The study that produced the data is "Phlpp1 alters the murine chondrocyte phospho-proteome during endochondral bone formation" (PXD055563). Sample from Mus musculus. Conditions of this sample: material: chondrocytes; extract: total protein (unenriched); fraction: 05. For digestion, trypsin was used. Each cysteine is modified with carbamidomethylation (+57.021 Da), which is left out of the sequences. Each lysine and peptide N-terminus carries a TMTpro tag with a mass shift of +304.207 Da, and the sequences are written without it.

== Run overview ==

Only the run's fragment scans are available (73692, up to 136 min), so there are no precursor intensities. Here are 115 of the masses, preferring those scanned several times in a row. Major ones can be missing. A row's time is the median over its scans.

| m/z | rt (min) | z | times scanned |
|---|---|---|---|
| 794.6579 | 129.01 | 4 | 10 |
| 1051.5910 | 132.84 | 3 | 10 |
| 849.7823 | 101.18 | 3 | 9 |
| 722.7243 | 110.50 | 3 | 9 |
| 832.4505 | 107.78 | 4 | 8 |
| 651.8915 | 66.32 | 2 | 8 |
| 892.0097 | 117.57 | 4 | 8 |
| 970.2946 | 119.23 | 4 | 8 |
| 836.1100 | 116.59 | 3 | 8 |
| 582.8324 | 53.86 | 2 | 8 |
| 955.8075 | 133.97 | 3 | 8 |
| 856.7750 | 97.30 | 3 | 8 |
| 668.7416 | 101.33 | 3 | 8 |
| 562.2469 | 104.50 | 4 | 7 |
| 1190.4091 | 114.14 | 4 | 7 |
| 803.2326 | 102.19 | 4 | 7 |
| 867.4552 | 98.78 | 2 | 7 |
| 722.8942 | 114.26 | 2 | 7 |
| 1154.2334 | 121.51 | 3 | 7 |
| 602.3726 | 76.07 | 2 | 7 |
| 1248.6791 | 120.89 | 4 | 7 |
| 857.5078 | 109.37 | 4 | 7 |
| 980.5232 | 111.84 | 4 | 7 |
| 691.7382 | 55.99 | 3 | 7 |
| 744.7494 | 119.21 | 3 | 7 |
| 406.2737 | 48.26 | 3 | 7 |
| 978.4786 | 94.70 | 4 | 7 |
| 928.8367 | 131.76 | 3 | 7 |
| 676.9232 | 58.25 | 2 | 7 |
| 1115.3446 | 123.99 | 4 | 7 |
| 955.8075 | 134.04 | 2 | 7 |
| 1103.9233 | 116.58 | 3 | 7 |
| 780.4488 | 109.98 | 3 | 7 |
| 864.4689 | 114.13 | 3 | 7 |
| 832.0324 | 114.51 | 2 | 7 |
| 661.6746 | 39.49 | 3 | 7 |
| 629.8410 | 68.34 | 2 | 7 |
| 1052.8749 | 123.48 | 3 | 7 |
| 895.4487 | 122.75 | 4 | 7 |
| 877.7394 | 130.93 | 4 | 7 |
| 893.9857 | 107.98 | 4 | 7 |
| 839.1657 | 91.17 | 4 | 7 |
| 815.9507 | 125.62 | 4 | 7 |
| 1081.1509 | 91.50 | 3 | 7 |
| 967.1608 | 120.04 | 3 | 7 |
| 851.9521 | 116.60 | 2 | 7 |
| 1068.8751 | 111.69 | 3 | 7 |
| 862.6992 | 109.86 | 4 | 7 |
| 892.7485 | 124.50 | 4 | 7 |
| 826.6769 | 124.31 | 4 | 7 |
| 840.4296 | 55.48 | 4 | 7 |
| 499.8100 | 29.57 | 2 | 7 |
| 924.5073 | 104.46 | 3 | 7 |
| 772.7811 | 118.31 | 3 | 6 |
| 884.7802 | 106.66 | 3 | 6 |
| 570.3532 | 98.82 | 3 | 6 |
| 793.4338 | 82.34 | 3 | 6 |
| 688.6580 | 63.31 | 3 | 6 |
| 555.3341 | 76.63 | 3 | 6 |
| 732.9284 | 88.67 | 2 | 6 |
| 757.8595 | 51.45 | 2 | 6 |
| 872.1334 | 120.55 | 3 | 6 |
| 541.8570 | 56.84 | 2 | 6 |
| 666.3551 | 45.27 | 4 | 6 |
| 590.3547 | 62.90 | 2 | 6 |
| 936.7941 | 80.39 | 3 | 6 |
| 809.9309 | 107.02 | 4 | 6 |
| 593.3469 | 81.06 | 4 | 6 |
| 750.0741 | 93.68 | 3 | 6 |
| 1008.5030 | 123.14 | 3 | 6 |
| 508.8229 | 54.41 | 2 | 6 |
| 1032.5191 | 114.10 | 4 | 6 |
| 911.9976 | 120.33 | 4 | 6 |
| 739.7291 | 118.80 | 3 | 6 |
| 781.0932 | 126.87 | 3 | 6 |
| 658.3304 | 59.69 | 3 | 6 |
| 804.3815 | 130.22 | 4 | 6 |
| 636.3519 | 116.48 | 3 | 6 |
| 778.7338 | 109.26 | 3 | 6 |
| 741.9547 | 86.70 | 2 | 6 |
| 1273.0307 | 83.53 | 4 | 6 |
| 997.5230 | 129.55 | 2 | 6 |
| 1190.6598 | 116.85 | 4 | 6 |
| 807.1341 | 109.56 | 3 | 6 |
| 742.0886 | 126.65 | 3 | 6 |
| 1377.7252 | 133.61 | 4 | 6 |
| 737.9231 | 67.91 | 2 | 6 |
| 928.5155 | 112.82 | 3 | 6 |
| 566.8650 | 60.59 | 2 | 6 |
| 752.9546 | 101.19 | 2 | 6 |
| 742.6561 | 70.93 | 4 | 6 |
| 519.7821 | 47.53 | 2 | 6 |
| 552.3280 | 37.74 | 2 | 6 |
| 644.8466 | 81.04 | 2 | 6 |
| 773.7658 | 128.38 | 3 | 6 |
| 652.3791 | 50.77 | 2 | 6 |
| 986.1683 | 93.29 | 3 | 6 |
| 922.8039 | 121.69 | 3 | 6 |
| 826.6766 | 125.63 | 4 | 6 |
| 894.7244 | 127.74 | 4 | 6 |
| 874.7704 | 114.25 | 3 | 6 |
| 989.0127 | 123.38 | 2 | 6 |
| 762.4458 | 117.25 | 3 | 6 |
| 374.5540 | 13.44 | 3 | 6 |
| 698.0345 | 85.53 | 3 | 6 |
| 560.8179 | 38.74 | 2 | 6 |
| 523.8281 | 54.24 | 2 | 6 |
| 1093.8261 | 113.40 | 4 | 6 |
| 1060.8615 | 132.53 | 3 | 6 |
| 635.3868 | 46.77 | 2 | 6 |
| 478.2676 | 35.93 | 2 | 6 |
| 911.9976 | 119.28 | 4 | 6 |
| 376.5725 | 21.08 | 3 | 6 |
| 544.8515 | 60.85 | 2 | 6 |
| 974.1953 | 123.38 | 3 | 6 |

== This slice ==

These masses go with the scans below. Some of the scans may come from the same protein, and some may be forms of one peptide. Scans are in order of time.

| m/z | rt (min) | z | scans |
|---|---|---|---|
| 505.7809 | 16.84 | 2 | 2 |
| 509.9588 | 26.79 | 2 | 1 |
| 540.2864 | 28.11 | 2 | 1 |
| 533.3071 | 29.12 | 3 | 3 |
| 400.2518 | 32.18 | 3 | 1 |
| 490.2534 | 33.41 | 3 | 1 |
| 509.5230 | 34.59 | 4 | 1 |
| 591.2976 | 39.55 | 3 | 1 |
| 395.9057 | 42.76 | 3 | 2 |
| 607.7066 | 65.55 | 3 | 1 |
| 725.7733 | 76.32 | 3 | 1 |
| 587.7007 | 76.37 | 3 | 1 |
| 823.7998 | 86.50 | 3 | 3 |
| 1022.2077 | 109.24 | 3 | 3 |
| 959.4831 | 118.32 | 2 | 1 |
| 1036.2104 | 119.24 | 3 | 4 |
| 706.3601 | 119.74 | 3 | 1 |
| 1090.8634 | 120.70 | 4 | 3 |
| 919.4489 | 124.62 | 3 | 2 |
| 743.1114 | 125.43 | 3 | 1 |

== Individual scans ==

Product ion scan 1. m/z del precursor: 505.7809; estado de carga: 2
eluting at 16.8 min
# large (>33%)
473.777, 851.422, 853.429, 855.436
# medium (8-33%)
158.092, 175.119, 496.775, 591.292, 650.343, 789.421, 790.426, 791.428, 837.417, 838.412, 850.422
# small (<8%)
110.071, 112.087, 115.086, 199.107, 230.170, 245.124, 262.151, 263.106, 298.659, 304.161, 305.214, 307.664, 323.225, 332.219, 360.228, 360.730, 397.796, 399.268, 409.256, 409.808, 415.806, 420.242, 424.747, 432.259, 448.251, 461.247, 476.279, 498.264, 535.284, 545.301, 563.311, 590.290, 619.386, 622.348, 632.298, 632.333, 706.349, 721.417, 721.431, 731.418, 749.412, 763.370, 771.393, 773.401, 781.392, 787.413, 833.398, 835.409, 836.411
Assigned peaks:
| m/z | ion |
|---|---|
| 112.09 | imm(R-NH3) |
| 158.09 | y1-NH3 |
| 175.12 | y1 |
| 245.12 | y2-NH3 |
| 262.15 | y2 |
| 305.21 | cleaved tag |
| 448.25 | y4 |
| 476.28 | b2 |
| 496.78 | p-H2O(2+) |
| 535.28 | y5 |
| 545.30 | b3-H2O |
| 563.31 | b3 |
| 622.35 | a4 |
| 632.30 | y6-NH3 |
| 632.33 | b4-H2O |
| 650.34 | b4 |
| 721.42 | a5 |
| 749.41 | b5 |
Proposed peptides:
  GNSSVSR: 0.99

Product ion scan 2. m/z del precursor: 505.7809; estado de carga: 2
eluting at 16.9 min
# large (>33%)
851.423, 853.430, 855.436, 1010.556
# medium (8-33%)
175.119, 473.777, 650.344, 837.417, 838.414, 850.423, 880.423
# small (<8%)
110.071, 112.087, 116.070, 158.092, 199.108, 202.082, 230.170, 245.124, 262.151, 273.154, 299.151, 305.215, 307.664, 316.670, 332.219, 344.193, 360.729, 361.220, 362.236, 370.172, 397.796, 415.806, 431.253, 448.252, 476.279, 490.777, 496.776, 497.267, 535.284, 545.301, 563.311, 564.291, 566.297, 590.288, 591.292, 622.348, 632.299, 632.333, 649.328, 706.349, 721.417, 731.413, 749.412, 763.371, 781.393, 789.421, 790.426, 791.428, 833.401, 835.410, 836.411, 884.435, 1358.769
The same precursor as scan 1 and at about the same time. The peaks in common include that scan's b2, b3, b4, b5, y1, y2, y4 and y5.
Assigned peaks:
| m/z | ion |
|---|---|
| 112.09 | imm(R-NH3) |
| 158.09 | y1-NH3 |
| 175.12 | y1 |
| 245.12 | y2-NH3 |
| 262.15 | y2 |
| 305.22 | cleaved tag |
| 344.19 | y3-NH3 |
| 361.22 | y3 |
| 362.24 | b1 |
| 448.25 | y4 |
| 476.28 | b2 |
| 496.78 | p-H2O(2+) |
| 497.27 | p-NH3(2+) |
| 535.28 | y5 |
| 545.30 | b3-H2O |
| 563.31 | b3 |
| 622.35 | a4 |
| 632.30 | y6-NH3 |
| 632.33 | b4-H2O |
| 649.33 | y6 |
| 650.34 | b4 |
| 721.42 | a5 |
| 749.41 | b5 |
| 1010.56 | p |
Proposed peptides:
  GNSSVSR: 0.99

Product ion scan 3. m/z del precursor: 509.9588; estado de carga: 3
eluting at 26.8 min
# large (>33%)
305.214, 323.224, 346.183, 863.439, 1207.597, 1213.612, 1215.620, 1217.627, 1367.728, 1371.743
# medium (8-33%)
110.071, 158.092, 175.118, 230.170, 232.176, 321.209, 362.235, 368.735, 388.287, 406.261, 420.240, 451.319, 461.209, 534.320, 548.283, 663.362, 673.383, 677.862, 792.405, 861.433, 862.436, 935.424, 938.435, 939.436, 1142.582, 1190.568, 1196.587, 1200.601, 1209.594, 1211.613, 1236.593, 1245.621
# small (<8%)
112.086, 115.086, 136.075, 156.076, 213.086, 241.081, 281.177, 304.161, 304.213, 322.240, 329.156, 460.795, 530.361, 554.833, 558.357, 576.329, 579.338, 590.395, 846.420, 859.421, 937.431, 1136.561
Assigned peaks:
| m/z | ion |
|---|---|
| 112.09 | imm(R-NH3) |
| 304.21 | y2(2+) |
| 305.21 | cleaved tag |
| 368.74 | y3(2+) |
| 406.26 | b1 |
| 451.32 | y1 |
| 534.32 | b2 |
| 590.40 | y2-NH3 |
| 663.36 | b3 |
| 792.41 | b4 |
Proposed peptides:
  TQEEERK: 0.90

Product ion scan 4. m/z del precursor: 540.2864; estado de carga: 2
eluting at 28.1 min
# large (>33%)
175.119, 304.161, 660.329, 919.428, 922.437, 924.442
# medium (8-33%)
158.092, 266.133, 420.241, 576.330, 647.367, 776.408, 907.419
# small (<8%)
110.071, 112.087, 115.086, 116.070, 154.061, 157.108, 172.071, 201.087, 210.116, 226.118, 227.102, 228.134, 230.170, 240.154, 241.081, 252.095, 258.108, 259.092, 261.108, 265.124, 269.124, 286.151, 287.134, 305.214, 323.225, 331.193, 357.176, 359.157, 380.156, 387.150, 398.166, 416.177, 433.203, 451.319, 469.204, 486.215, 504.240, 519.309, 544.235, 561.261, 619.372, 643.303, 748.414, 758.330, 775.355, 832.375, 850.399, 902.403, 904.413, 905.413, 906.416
Assigned peaks:
| m/z | ion |
|---|---|
| 112.09 | imm(R-NH3) |
| 157.11 | y1-H2O |
| 158.09 | y1-NH3 |
| 175.12 | y1 |
| 201.09 | internal AE |
| 228.13 | internal VGA |
| 241.08 | internal EE-H2O |
| 258.11 | internal GAE |
| 259.09 | internal EE |
| 286.15 | y2-H2O |
| 287.13 | y2-NH3 |
| 304.16 | y2 |
| 305.21 | cleaved tag |
| 357.18 | internal VGAE |
| 387.15 | internal GAEE |
| 416.18 | y3-NH3 |
| 420.24 | b1 |
| 433.20 | y3 |
| 504.24 | y4 |
| 519.31 | b2 |
| 544.24 | y5-NH3 |
| 561.26 | y5 |
| 576.33 | b3 |
| 619.37 | a4 |
| 643.30 | y6-NH3 |
| 647.37 | b4 |
| 660.33 | y6 |
| 748.41 | a5 |
| 776.41 | b5 |
Proposed peptides:
  DVGAEER: 0.99

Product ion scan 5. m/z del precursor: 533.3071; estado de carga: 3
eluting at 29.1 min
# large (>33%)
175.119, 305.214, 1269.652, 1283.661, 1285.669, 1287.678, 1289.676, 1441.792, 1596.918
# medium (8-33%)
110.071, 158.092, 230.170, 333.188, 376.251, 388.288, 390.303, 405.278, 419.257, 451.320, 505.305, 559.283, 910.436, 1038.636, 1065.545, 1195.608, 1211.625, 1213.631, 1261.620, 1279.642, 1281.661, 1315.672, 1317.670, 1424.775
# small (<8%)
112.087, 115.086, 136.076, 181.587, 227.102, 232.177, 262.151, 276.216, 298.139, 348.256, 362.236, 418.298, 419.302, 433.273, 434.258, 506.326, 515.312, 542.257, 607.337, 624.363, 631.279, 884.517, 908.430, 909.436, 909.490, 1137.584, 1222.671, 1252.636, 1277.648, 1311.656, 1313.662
Assigned peaks:
| m/z | ion |
|---|---|
| 112.09 | imm(R-NH3) |
| 158.09 | y1-NH3 |
| 175.12 | y1 |
| 262.15 | y2 |
| 305.21 | cleaved tag |
| 333.19 | y3 |
| 348.26 | a1 |
| 376.25 | b1 |
| 405.28 | a2 |
| 433.27 | b2 |
| 542.26 | y5-NH3 |
| 559.28 | y5 |
| 607.34 | b4 |
| 624.36 | b7-H2O(2+) |
| 1222.67 | y9 |
Proposed peptides:
  AGSSKPEASR: 0.90

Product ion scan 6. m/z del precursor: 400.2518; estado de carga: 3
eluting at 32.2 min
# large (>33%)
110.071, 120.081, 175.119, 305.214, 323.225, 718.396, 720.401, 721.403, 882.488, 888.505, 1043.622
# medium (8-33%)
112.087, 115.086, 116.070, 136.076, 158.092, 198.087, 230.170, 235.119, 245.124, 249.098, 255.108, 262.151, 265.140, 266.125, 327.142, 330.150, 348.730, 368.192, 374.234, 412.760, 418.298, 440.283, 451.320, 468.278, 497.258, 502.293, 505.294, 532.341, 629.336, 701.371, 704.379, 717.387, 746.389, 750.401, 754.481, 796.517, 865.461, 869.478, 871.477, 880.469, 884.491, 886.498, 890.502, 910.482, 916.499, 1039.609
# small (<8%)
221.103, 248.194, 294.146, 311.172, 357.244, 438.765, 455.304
Assigned peaks: -
Proposed peptides: not identified

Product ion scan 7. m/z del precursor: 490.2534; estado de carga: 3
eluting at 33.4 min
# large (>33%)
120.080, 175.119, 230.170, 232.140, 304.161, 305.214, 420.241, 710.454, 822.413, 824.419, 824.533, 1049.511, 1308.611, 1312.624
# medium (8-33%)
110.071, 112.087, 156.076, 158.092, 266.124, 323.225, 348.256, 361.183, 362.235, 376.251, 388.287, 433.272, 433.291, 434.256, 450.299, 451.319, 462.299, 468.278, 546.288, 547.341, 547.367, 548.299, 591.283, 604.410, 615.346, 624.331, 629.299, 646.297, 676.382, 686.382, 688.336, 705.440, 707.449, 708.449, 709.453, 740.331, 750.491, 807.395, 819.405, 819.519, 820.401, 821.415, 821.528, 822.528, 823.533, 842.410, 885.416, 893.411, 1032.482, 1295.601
Assigned peaks:
| m/z | ion |
|---|---|
| 112.09 | imm(R-NH3) |
| 120.08 | imm(F) |
| 158.09 | y1-NH3 |
| 175.12 | y1 |
| 232.14 | y2 |
| 305.21 | cleaved tag |
| 361.18 | y3 |
| 420.24 | b1 |
| 624.33 | b3 |
| 629.30 | y5-NH3 |
| 885.42 | y8-NH3 |
| 1032.48 | y9-NH3 |
| 1049.51 | y9 |
Proposed peptides:
  DFGAQREEGR: 0.99

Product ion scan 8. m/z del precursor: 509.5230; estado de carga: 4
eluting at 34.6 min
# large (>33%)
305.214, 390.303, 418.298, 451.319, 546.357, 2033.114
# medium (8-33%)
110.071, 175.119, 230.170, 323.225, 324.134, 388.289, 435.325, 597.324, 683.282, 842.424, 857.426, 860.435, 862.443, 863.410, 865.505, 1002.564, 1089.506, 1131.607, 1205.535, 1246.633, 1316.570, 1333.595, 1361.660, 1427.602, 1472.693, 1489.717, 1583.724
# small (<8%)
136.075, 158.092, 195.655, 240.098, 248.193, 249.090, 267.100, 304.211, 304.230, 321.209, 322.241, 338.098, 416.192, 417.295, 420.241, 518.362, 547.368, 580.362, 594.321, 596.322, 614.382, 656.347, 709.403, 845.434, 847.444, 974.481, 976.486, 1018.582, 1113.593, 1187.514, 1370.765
Assigned peaks:
| m/z | ion |
|---|---|
| 110.07 | imm(H) |
| 305.21 | cleaved tag |
| 390.30 | a1 |
| 418.30 | b1 |
| 451.32 | y1 |
| 518.36 | a2 |
| 546.36 | b2 |
| 580.36 | y2 |
| 709.40 | y3 |
| 865.51 | y4 |
| 1002.56 | y5 |
| 1113.59 | y6-H2O |
| 1131.61 | y6 |
| 1246.63 | y7 |
| 1361.66 | y8 |
| 1472.69 | y9-NH3 |
| 1489.72 | y9 |
Proposed peptides:
  LQQDDEHREEK: 0.99

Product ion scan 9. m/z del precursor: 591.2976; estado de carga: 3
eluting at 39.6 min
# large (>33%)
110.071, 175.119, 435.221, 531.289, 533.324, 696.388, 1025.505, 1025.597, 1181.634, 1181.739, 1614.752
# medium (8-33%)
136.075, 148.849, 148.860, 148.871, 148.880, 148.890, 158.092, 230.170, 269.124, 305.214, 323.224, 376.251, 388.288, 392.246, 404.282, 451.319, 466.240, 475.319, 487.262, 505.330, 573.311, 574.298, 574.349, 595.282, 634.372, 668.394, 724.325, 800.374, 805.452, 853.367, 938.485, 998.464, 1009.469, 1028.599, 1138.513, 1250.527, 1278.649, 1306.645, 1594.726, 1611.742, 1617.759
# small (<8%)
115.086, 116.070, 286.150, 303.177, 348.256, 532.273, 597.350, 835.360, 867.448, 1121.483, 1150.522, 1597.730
Assigned peaks:
| m/z | ion |
|---|---|
| 136.08 | imm(Y) |
| 158.09 | y1-NH3 |
| 175.12 | y1 |
| 286.15 | y2-NH3 |
| 303.18 | y2 |
| 305.21 | cleaved tag |
| 392.25 | b1 |
| 466.24 | y3 |
| 505.33 | b2 |
| 595.28 | y4 |
| 634.37 | b3 |
| 724.33 | y5 |
| 835.36 | y6-H2O |
| 853.37 | y6 |
| 1009.47 | y7 |
| 1121.48 | y8-NH3 |
| 1138.51 | y8 |
| 1250.53 | y9-NH3 |
| 1278.65 | a8 |
| 1306.65 | b8 |
Proposed peptides:
  SIEEREEEYQR: 0.99

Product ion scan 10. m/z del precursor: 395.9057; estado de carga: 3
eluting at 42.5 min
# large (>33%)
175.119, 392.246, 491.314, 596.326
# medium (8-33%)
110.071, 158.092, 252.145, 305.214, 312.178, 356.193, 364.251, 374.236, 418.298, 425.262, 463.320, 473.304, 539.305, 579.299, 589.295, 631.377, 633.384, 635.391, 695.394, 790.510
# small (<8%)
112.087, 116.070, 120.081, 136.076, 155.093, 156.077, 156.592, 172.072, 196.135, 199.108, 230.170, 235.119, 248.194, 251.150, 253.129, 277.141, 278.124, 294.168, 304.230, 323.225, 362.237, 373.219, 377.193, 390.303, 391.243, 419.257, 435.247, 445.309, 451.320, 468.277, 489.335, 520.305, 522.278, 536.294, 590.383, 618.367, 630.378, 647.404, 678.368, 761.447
Assigned peaks:
| m/z | ion |
|---|---|
| 110.07 | imm(H) |
| 112.09 | imm(R-NH3) |
| 156.59 | y2(2+) |
| 158.09 | y1-NH3 |
| 172.07 | internal GN |
| 175.12 | y1 |
| 251.15 | internal LH |
| 294.17 | y2-H2O |
| 305.21 | cleaved tag |
| 312.18 | y2 |
| 364.25 | a1 |
| 392.25 | b1 |
| 425.26 | y3 |
| 463.32 | a2 |
| 473.30 | b2-H2O |
| 491.31 | b2 |
| 522.28 | y4-NH3 |
| 539.31 | y4 |
| 579.30 | y5-NH3 |
| 590.38 | b3 |
| 596.33 | y5 |
| 647.40 | b4 |
| 678.37 | y6-NH3 |
| 695.39 | y6 |
| 761.45 | b5 |
Proposed peptides:
  SVVGNLHR: 0.99

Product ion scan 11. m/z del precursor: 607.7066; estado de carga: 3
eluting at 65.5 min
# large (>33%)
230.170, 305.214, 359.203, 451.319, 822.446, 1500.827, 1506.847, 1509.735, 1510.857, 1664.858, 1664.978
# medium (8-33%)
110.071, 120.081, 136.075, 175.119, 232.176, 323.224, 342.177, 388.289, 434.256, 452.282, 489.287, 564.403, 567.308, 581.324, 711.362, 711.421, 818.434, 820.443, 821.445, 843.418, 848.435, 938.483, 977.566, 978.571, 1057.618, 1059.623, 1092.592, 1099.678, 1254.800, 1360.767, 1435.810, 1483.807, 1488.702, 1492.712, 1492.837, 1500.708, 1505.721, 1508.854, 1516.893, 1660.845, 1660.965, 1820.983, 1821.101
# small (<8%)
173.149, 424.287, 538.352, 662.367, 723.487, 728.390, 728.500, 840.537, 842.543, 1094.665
Assigned peaks:
| m/z | ion |
|---|---|
| 120.08 | imm(F) |
| 305.21 | cleaved tag |
| 424.29 | a1 |
| 451.32 | y1 |
| 452.28 | b1 |
| 567.31 | b2 |
| 711.36 | b4 |
| 938.48 | b6 |
| 1254.80 | y6 |
| 1821.10 | p |
Proposed peptides:
  FDSGLNKK: 0.90

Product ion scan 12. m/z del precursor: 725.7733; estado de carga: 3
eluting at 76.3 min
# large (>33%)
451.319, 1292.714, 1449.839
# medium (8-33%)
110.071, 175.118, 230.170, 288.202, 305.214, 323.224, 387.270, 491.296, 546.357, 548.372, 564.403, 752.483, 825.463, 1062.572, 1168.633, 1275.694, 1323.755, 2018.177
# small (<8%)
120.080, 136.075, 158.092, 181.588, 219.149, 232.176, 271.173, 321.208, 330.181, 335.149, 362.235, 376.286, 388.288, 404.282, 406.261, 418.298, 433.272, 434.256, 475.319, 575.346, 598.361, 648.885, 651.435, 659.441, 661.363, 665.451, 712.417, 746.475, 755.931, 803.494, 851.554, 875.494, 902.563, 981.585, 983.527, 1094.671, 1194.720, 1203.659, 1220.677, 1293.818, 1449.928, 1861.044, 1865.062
Assigned peaks:
| m/z | ion |
|---|---|
| 305.21 | cleaved tag |
| 406.26 | a1 |
| 434.26 | b1 |
| 451.32 | y1 |
| 491.30 | b3(2+) |
| 564.40 | y2 |
| 598.36 | b5(2+) |
| 665.45 | y3 |
| 712.42 | b7(2+) |
| 752.48 | y4 |
| 755.93 | b8(2+) |
| 851.55 | y5 |
| 981.59 | b3 |
| 1094.67 | b4 |
| 1194.72 | y8 |
| 1292.71 | y9-NH3 |
Proposed peptides:
  EKDLTEVSTLK: 0.99
Probable second peptide in the scan: GLALSNSDVIR (2+, m/z 724.92): y1 175.12, y2 288.20, y3 387.27, b2 475.32, b3 546.36, b4 659.44, b5 746.48, b8 1062.57

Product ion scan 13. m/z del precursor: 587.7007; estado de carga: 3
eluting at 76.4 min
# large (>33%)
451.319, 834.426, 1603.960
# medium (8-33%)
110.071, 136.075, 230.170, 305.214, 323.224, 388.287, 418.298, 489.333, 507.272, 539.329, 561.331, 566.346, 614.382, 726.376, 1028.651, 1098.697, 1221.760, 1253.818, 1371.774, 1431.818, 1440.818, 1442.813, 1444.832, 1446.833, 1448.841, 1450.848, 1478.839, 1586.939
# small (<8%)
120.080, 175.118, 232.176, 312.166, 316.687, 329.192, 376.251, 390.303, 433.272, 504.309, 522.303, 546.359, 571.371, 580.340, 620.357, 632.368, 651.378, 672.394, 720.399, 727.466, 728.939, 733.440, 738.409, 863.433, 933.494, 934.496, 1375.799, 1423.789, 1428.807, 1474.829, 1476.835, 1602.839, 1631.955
Assigned peaks:
| m/z | ion |
|---|---|
| 175.12 | y1 |
| 305.21 | cleaved tag |
| 312.17 | y3-NH3 |
| 329.19 | y3 |
| 507.27 | b2 |
| 522.30 | y5-NH3 |
| 539.33 | y5 |
| 571.37 | y8(2+) |
| 620.36 | b3 |
| 733.44 | b4 |
| 1028.65 | y7 |
Proposed peptides:
  SDLLGKPLGPR: 0.90

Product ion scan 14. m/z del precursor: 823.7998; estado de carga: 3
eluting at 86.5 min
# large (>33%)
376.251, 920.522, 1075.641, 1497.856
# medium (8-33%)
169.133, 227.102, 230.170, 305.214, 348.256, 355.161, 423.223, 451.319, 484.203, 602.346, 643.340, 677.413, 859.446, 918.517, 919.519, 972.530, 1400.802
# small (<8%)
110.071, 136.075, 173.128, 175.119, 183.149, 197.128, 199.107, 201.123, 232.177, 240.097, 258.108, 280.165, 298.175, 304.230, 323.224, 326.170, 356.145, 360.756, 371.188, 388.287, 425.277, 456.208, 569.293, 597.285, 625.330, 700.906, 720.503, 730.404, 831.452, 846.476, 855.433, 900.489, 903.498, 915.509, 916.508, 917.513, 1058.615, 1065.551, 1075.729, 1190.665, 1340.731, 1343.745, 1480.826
Assigned peaks:
| m/z | ion |
|---|---|
| 199.11 | internal PE-CO |
| 227.10 | internal PE |
| 240.10 | internal EQ-H2O |
| 258.11 | internal EQ |
| 305.21 | cleaved tag |
| 326.17 | internal PLD |
| 348.26 | a1 |
| 355.16 | internal PEQ |
| 356.15 | internal PEE |
| 360.76 | y3(2+) |
| 376.25 | b1 |
| 423.22 | internal PPLD |
| 425.28 | y4(2+) |
| 451.32 | y1 |
| 484.20 | internal PEQE |
| 597.29 | internal PEQEL |
| 602.35 | b3 |
| 625.33 | internal PEEIR |
| 700.91 | y9(2+) |
| 720.50 | y3 |
| 730.40 | b4 |
| 831.45 | a5 |
| 859.45 | b5 |
| 972.53 | b6 |
| 1058.62 | y6-NH3 |
| 1075.64 | y6 |
| 1190.67 | y7 |
| 1400.80 | y9 |
| 1480.83 | y10-NH3 |
| 1497.86 | y10 |
Proposed peptides:
  APEQELPPLDPEEIRK: 0.99

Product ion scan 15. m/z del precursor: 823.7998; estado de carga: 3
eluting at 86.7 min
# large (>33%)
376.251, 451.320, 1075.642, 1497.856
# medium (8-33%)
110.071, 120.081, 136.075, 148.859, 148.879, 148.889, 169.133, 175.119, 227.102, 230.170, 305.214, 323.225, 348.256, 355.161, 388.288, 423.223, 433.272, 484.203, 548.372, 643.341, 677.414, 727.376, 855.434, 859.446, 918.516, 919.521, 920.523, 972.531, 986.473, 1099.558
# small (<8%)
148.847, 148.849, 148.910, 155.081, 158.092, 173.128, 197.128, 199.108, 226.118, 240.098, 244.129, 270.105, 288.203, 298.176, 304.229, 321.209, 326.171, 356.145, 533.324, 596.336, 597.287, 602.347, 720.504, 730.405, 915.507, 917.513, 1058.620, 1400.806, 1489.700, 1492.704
The same precursor as scan 14 and at about the same time. Recurring here: scan 14's b4, b5, b6, y1, y3, y6, y9 and y10.
Assigned peaks:
| m/z | ion |
|---|---|
| 305.21 | cleaved tag |
| 326.17 | internal PLD |
| 348.26 | a1 |
| 355.16 | internal PEQ |
| 356.15 | internal PEE |
| 376.25 | b1 |
| 423.22 | internal PPLD |
| 451.32 | y1 |
| 484.20 | internal PEQE |
| 597.29 | internal PEQEL |
| 602.35 | b3 |
| 720.50 | y3 |
| 730.41 | b4 |
| 859.45 | b5 |
| 972.53 | b6 |
| 1058.62 | y6-NH3 |
| 1075.64 | y6 |
| 1400.81 | y9 |
| 1497.86 | y10 |
Proposed peptides:
  APEQELPPLDPEEIRK: 0.99

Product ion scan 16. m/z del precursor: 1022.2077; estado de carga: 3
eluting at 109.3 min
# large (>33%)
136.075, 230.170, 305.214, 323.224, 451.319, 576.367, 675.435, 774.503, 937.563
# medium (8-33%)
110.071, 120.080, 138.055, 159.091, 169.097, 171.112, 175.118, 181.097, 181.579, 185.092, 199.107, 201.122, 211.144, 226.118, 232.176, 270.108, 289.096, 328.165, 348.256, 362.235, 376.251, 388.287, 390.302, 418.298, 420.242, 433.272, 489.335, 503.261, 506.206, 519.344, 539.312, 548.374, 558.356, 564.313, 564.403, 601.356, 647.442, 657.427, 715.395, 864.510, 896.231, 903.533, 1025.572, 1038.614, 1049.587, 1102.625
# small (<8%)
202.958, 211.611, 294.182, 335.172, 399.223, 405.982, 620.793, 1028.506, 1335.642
Assigned peaks:
| m/z | ion |
|---|---|
| 120.08 | imm(F) |
| 136.08 | imm(Y) |
| 171.11 | internal TP-CO |
| 181.10 | internal TP-H2O |
| 199.11 | internal TP |
| 201.12 | internal LS |
| 289.10 | internal CQ |
| 305.21 | cleaved tag |
| 348.26 | a1 |
| 376.25 | b1 |
| 451.32 | y1 |
| 489.34 | b2 |
| 506.21 | internal PTFC |
| 548.37 | a3 |
| 558.36 | b3-H2O |
| 564.40 | y2 |
| 576.37 | b3 |
| 647.44 | a4 |
| 657.43 | b4-H2O |
| 675.44 | b4 |
| 774.50 | b5 |
| 864.51 | y5 |
| 937.56 | b6 |
| 1038.61 | b7 |
| 1049.59 | y7 |
Proposed peptides:
  ALSVVYTPTFCQLACGQDGQLK: 0.99

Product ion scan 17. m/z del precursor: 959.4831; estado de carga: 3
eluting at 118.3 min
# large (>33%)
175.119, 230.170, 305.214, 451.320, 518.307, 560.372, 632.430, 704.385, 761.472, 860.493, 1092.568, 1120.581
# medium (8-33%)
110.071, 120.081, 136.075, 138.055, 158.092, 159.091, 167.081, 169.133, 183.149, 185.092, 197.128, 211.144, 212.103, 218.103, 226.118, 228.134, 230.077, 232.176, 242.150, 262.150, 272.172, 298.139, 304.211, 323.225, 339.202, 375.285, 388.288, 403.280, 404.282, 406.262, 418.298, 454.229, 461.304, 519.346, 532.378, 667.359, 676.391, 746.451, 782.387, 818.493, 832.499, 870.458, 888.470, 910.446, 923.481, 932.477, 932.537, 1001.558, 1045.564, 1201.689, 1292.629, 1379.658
Assigned peaks:
| m/z | ion |
|---|---|
| 120.08 | imm(F) |
| 136.08 | imm(Y) |
| 158.09 | y1-NH3 |
| 175.12 | y1 |
| 305.21 | cleaved tag |
| 339.20 | internal PLQ |
| 406.26 | b1 |
| 454.23 | internal DPLQ |
| 519.35 | b2 |
| 632.43 | b3 |
| 667.36 | y5 |
| 761.47 | b4 |
| 782.39 | y6 |
| 818.49 | b5 |
| 910.45 | y7 |
| 932.54 | b6 |
| 1092.57 | b7 |
| 1120.58 | y9 |
| 1292.63 | y11 |
| 1379.66 | y12 |
Proposed peptides:
  TILEGNCIQYSGDPLQDFTLMR at M+1: 0.99

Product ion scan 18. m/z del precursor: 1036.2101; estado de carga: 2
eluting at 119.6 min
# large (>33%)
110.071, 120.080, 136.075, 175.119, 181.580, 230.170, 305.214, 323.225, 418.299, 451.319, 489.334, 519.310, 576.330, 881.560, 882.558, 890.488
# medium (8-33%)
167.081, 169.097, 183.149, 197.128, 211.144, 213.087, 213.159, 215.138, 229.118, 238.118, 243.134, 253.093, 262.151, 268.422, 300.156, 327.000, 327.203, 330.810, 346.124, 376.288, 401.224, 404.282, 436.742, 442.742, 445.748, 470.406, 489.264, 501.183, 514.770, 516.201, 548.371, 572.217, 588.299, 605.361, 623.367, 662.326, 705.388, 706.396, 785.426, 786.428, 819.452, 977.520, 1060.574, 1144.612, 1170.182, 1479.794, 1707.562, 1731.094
Assigned peaks: -
Proposed peptides: no confident match

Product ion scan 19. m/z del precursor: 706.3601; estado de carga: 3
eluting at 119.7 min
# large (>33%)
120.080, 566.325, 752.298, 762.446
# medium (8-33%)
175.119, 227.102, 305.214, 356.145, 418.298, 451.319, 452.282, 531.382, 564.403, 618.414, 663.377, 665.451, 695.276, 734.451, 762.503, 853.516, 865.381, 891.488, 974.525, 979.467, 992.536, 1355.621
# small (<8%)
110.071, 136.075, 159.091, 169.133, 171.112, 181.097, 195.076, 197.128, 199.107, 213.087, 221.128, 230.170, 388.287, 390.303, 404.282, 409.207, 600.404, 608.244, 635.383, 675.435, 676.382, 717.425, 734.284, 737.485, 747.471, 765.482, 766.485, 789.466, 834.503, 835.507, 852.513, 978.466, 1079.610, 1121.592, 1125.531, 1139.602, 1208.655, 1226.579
Assigned peaks:
| m/z | ion |
|---|---|
| 120.08 | imm(F) |
| 169.13 | internal PV-CO |
| 171.11 | internal LG |
| 175.12 | y1 |
| 197.13 | internal PV |
| 305.21 | cleaved tag |
| 452.28 | b1 |
| 566.33 | b2 |
| 608.24 | y5 |
| 635.38 | a3 |
| 663.38 | b3 |
| 695.28 | y6 |
| 734.28 | y7-H2O |
| 734.45 | a4 |
| 752.30 | y7 |
| 762.45 | b4 |
| 865.38 | y8 |
| 891.49 | b5 |
| 974.53 | b6-H2O |
| 978.47 | y9 |
| 992.54 | b6 |
| 1121.59 | b7-H2O |
| 1125.53 | y10 |
| 1139.60 | b7 |
| 1226.58 | y11 |
| 1355.62 | y12 |
Proposed peptides:
  FNPVETFLLGSCASDR: 0.99
Probable second peptide in the scan: LLSFSPEEFPTLK (3+, m/z 706.08): y1 451.32, b2 531.38, y2 564.40, b3 618.41, y3 665.45, y4 762.50, b4 765.48, b5 852.51

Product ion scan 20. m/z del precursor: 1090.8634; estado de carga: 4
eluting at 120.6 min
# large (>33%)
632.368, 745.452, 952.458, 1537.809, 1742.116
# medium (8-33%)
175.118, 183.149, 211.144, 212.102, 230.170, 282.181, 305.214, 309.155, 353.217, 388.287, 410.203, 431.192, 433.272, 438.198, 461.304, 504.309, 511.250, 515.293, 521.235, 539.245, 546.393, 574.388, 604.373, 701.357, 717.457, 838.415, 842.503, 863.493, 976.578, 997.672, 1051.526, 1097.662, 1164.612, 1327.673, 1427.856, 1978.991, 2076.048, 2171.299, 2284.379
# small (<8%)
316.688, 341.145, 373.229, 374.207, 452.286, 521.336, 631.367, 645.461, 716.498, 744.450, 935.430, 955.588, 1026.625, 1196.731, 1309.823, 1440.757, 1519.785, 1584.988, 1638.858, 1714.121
Assigned peaks:
| m/z | ion |
|---|---|
| 175.12 | y1 |
| 183.15 | internal IP-CO |
| 211.14 | internal IP |
| 212.10 | internal PN |
| 282.18 | internal PLA |
| 305.21 | cleaved tag |
| 309.16 | internal PPN |
| 341.15 | internal PNE |
| 353.22 | internal PLAA |
| 374.21 | internal PLY |
| 431.19 | internal PFAD |
| 433.27 | b1 |
| 438.20 | internal PPNE |
| 452.29 | internal QIPL |
| 504.31 | b2 |
| 515.29 | y5 |
| 539.25 | internal PPNET |
| 546.39 | internal IK |
| 604.37 | a3 |
| 632.37 | b3 |
| 645.46 | internal VIK |
| 701.36 | y7 |
| 716.50 | internal AVIK |
| 717.46 | a4 |
| 745.45 | b4 |
| 838.42 | y8 |
| 842.50 | b5 |
| 935.43 | y9-NH3 |
| 952.46 | y9 |
| 955.59 | b6 |
| 1026.63 | b7 |
| 1051.53 | y10 |
| 1097.66 | b8 |
| 1164.61 | y11 |
| 1196.73 | b9 |
| 1309.82 | b10 |
| 1327.67 | y12 |
| 1440.76 | y13 |
| 1537.81 | y14 |
| 1638.86 | y15 |
| 1714.12 | a11 |
| 1742.12 | b11 |
| 1978.99 | y18 |
| 2076.05 | y19 |
Proposed peptides:
  QAQIPLAAVIKPFADIPPNETPLYLVNHGESGPVR: 0.99

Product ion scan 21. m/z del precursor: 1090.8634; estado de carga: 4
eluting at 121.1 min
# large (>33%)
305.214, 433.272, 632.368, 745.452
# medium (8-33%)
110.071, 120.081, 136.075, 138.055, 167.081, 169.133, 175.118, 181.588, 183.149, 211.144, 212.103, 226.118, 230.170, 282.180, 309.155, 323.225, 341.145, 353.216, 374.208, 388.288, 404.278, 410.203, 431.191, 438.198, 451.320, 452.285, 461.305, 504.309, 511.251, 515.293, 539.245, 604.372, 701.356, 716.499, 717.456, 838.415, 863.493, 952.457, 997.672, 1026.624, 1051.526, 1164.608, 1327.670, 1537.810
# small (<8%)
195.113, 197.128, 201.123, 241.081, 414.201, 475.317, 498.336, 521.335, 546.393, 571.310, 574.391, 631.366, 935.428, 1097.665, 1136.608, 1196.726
Same precursor as scan 20. The peaks in common include scan 20's y5, y7, y8, y9, y10, y11, y12 and y14.
Assigned peaks:
| m/z | ion |
|---|---|
| 110.07 | imm(H) |
| 120.08 | imm(F) |
| 136.08 | imm(Y) |
| 169.13 | internal PV-CO |
| 175.12 | y1 |
| 183.15 | internal IP-CO |
| 195.11 | internal PP |
| 197.13 | internal PV |
| 211.14 | internal IP |
| 212.10 | internal PN |
| 282.18 | internal PLA |
| 305.21 | cleaved tag |
| 309.16 | internal PPN |
| 341.15 | internal PNE |
| 353.22 | internal PLAA |
| 374.21 | internal PLY |
| 431.19 | internal PFAD |
| 433.27 | b1 |
| 438.20 | internal PPNE |
| 452.29 | internal QIPL |
| 504.31 | b2 |
| 515.29 | y5 |
| 539.25 | internal PPNET |
| 546.39 | internal IK |
| 604.37 | a3 |
| 632.37 | b3 |
| 701.36 | y7 |
| 716.50 | internal AVIK |
| 717.46 | a4 |
| 745.45 | b4 |
| 838.42 | y8 |
| 935.43 | y9-NH3 |
| 952.46 | y9 |
| 1026.62 | b7 |
| 1051.53 | y10 |
| 1097.67 | b8 |
| 1164.61 | y11 |
| 1196.73 | b9 |
| 1327.67 | y12 |
| 1537.81 | y14 |
Proposed peptides:
  QAQIPLAAVIKPFADIPPNETPLYLVNHGESGPVR: 0.90

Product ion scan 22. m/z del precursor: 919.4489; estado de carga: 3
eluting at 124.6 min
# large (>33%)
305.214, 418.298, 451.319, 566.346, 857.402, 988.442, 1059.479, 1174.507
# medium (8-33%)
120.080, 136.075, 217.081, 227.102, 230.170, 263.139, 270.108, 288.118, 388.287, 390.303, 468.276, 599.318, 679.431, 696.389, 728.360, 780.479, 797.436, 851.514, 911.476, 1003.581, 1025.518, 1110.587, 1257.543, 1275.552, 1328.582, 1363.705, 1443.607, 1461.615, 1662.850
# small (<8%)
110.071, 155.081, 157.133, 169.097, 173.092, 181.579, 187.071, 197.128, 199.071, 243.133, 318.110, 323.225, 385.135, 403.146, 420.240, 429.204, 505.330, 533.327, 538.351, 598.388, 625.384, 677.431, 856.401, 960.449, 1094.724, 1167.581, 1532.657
Assigned peaks:
| m/z | ion |
|---|---|
| 136.08 | imm(Y) |
| 155.08 | internal TA-H2O |
| 173.09 | internal TA |
| 187.07 | internal AD |
| 199.07 | internal DT-H2O |
| 217.08 | internal DT |
| 243.13 | internal IE |
| 270.11 | internal ADT-H2O |
| 288.12 | internal ADT |
| 305.21 | cleaved tag |
| 318.11 | internal MAD |
| 403.15 | internal DTAD |
| 451.32 | y1 |
| 468.28 | b1 |
| 566.35 | y2 |
| 599.32 | b2 |
| 679.43 | y3 |
| 728.36 | b3 |
| 780.48 | y4 |
| 851.51 | y5 |
| 857.40 | b4 |
| 960.45 | a5 |
| 988.44 | b5 |
| 1059.48 | b6 |
| 1174.51 | b7 |
| 1257.54 | b8-H2O |
| 1275.55 | b8 |
| 1328.58 | b9-H2O |
| 1443.61 | b10-H2O |
| 1461.62 | b10 |
| 1532.66 | b11 |
Proposed peptides:
  YMEEMADTADAIEMATLDK: 0.99

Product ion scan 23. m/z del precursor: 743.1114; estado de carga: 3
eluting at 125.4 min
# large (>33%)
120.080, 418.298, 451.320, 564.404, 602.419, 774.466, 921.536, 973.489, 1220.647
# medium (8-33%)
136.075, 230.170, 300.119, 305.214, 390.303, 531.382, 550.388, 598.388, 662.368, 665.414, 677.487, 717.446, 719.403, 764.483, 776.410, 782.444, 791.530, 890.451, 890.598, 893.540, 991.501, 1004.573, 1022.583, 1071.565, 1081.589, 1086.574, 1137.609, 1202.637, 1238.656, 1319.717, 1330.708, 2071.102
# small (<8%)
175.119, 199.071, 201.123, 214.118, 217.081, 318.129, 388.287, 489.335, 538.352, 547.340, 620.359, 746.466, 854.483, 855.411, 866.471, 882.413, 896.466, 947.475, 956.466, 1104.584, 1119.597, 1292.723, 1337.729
Assigned peaks:
| m/z | ion |
|---|---|
| 120.08 | imm(F) |
| 199.07 | internal TD-H2O |
| 201.12 | internal TV |
| 214.12 | internal VN |
| 217.08 | internal TD |
| 300.12 | internal TDT-H2O |
| 305.21 | cleaved tag |
| 318.13 | internal TDT |
| 390.30 | a1 |
| 418.30 | b1 |
| 451.32 | y1 |
| 531.38 | b2 |
| 564.40 | y2 |
| 602.42 | b3 |
| 677.49 | y3 |
| 717.45 | b4 |
| 774.47 | b5 |
| 791.53 | y4 |
| 890.60 | y5 |
| 893.54 | a6 |
| 921.54 | b6 |
| 1004.57 | b7-H2O |
| 1022.58 | b7 |
| 1119.60 | b8-H2O |
| 1137.61 | b8 |
| 1220.65 | b9-H2O |
| 1238.66 | b9 |
| 1319.72 | b10-H2O |
| 1337.73 | b10 |
Proposed peptides:
  ILAN[Deamidated]GFTDTVVNILK: 0.99

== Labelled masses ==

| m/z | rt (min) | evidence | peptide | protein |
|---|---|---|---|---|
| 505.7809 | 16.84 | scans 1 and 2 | GNSSVSR | Heatr5a |
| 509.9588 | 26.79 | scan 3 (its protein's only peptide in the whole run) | TQEEERK | Itsn2 (rests on one peptide) |
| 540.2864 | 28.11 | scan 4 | DVGAEER | Ndufv3 |
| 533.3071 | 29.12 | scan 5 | AGSSKPEASR | Ndufv3 |
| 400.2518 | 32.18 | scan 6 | unassigned | - |
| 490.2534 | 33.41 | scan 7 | DFGAQREEGR | Nop2 |
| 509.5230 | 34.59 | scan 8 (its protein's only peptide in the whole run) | LQQDDEHREEK | Zfp37 (rests on one peptide) |
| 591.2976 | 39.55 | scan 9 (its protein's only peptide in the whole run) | SIEEREEEYQR | R3hdm1 (or a close relative) (rests on one peptide) |
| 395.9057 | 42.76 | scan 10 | SVVGNLHR | Nop2 |
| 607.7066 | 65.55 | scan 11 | FDSGLNKK | Atp1b3 |
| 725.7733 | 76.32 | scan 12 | EKDLTEVSTLK | Appl2 |
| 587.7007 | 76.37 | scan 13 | SDLLGKPLGPR | Raver1 |
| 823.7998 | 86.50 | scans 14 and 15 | APEQELPPLDPEEIRK | Raver1 |
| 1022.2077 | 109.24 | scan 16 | ALSVVYTPTFCQLACGQDGQLK | Raver1 |
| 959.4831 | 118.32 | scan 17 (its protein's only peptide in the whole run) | TILEGNCIQYSGDPLQDFTLMR at M+1 | Cebpz (rests on one peptide) |
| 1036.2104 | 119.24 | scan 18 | unassigned | - |
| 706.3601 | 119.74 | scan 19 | FNPVETFLLGSCASDR | Dcaf13 |
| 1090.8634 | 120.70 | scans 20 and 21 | QAQIPLAAVIKPFADIPPNETPLYLVNHGESGPVR | Sec24d |
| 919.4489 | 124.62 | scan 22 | YMEEMADTADAIEMATLDK | Dctn1 |
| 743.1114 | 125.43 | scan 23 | ILAN[Deamidated]GFTDTVVNILK | Heatr5a |

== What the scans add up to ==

- Scans 1, 2 and 23: 2 peptides of HEAT repeat-containing protein 5A (Heatr5a, Q5PRF0). These scans cover residues 129-143 and 296-302 of its 2038 residues.
- Scans 4 and 5: 2 peptides of NADH dehydrogenase (Ubiquinone) flavoprotein 3 (Ndufv3, Q91WP8). These scans cover residues 58-64 and 185-194 of its 469 residues.
- Scans 7 and 10: 2 peptides of 28S rRNA (cytosine-C(5))-methyltransferase (Nop2, Q922K7). These scans cover residues 237-246 and 409-416 of its 793 residues.
- Scans 13, 14, 15 and 16: 3 peptides of Ribonucleoprotein PTB-binding 1 (Raver1, Q9CW46). These scans cover residues 31-46, 191-201 and 241-262 of its 748 residues.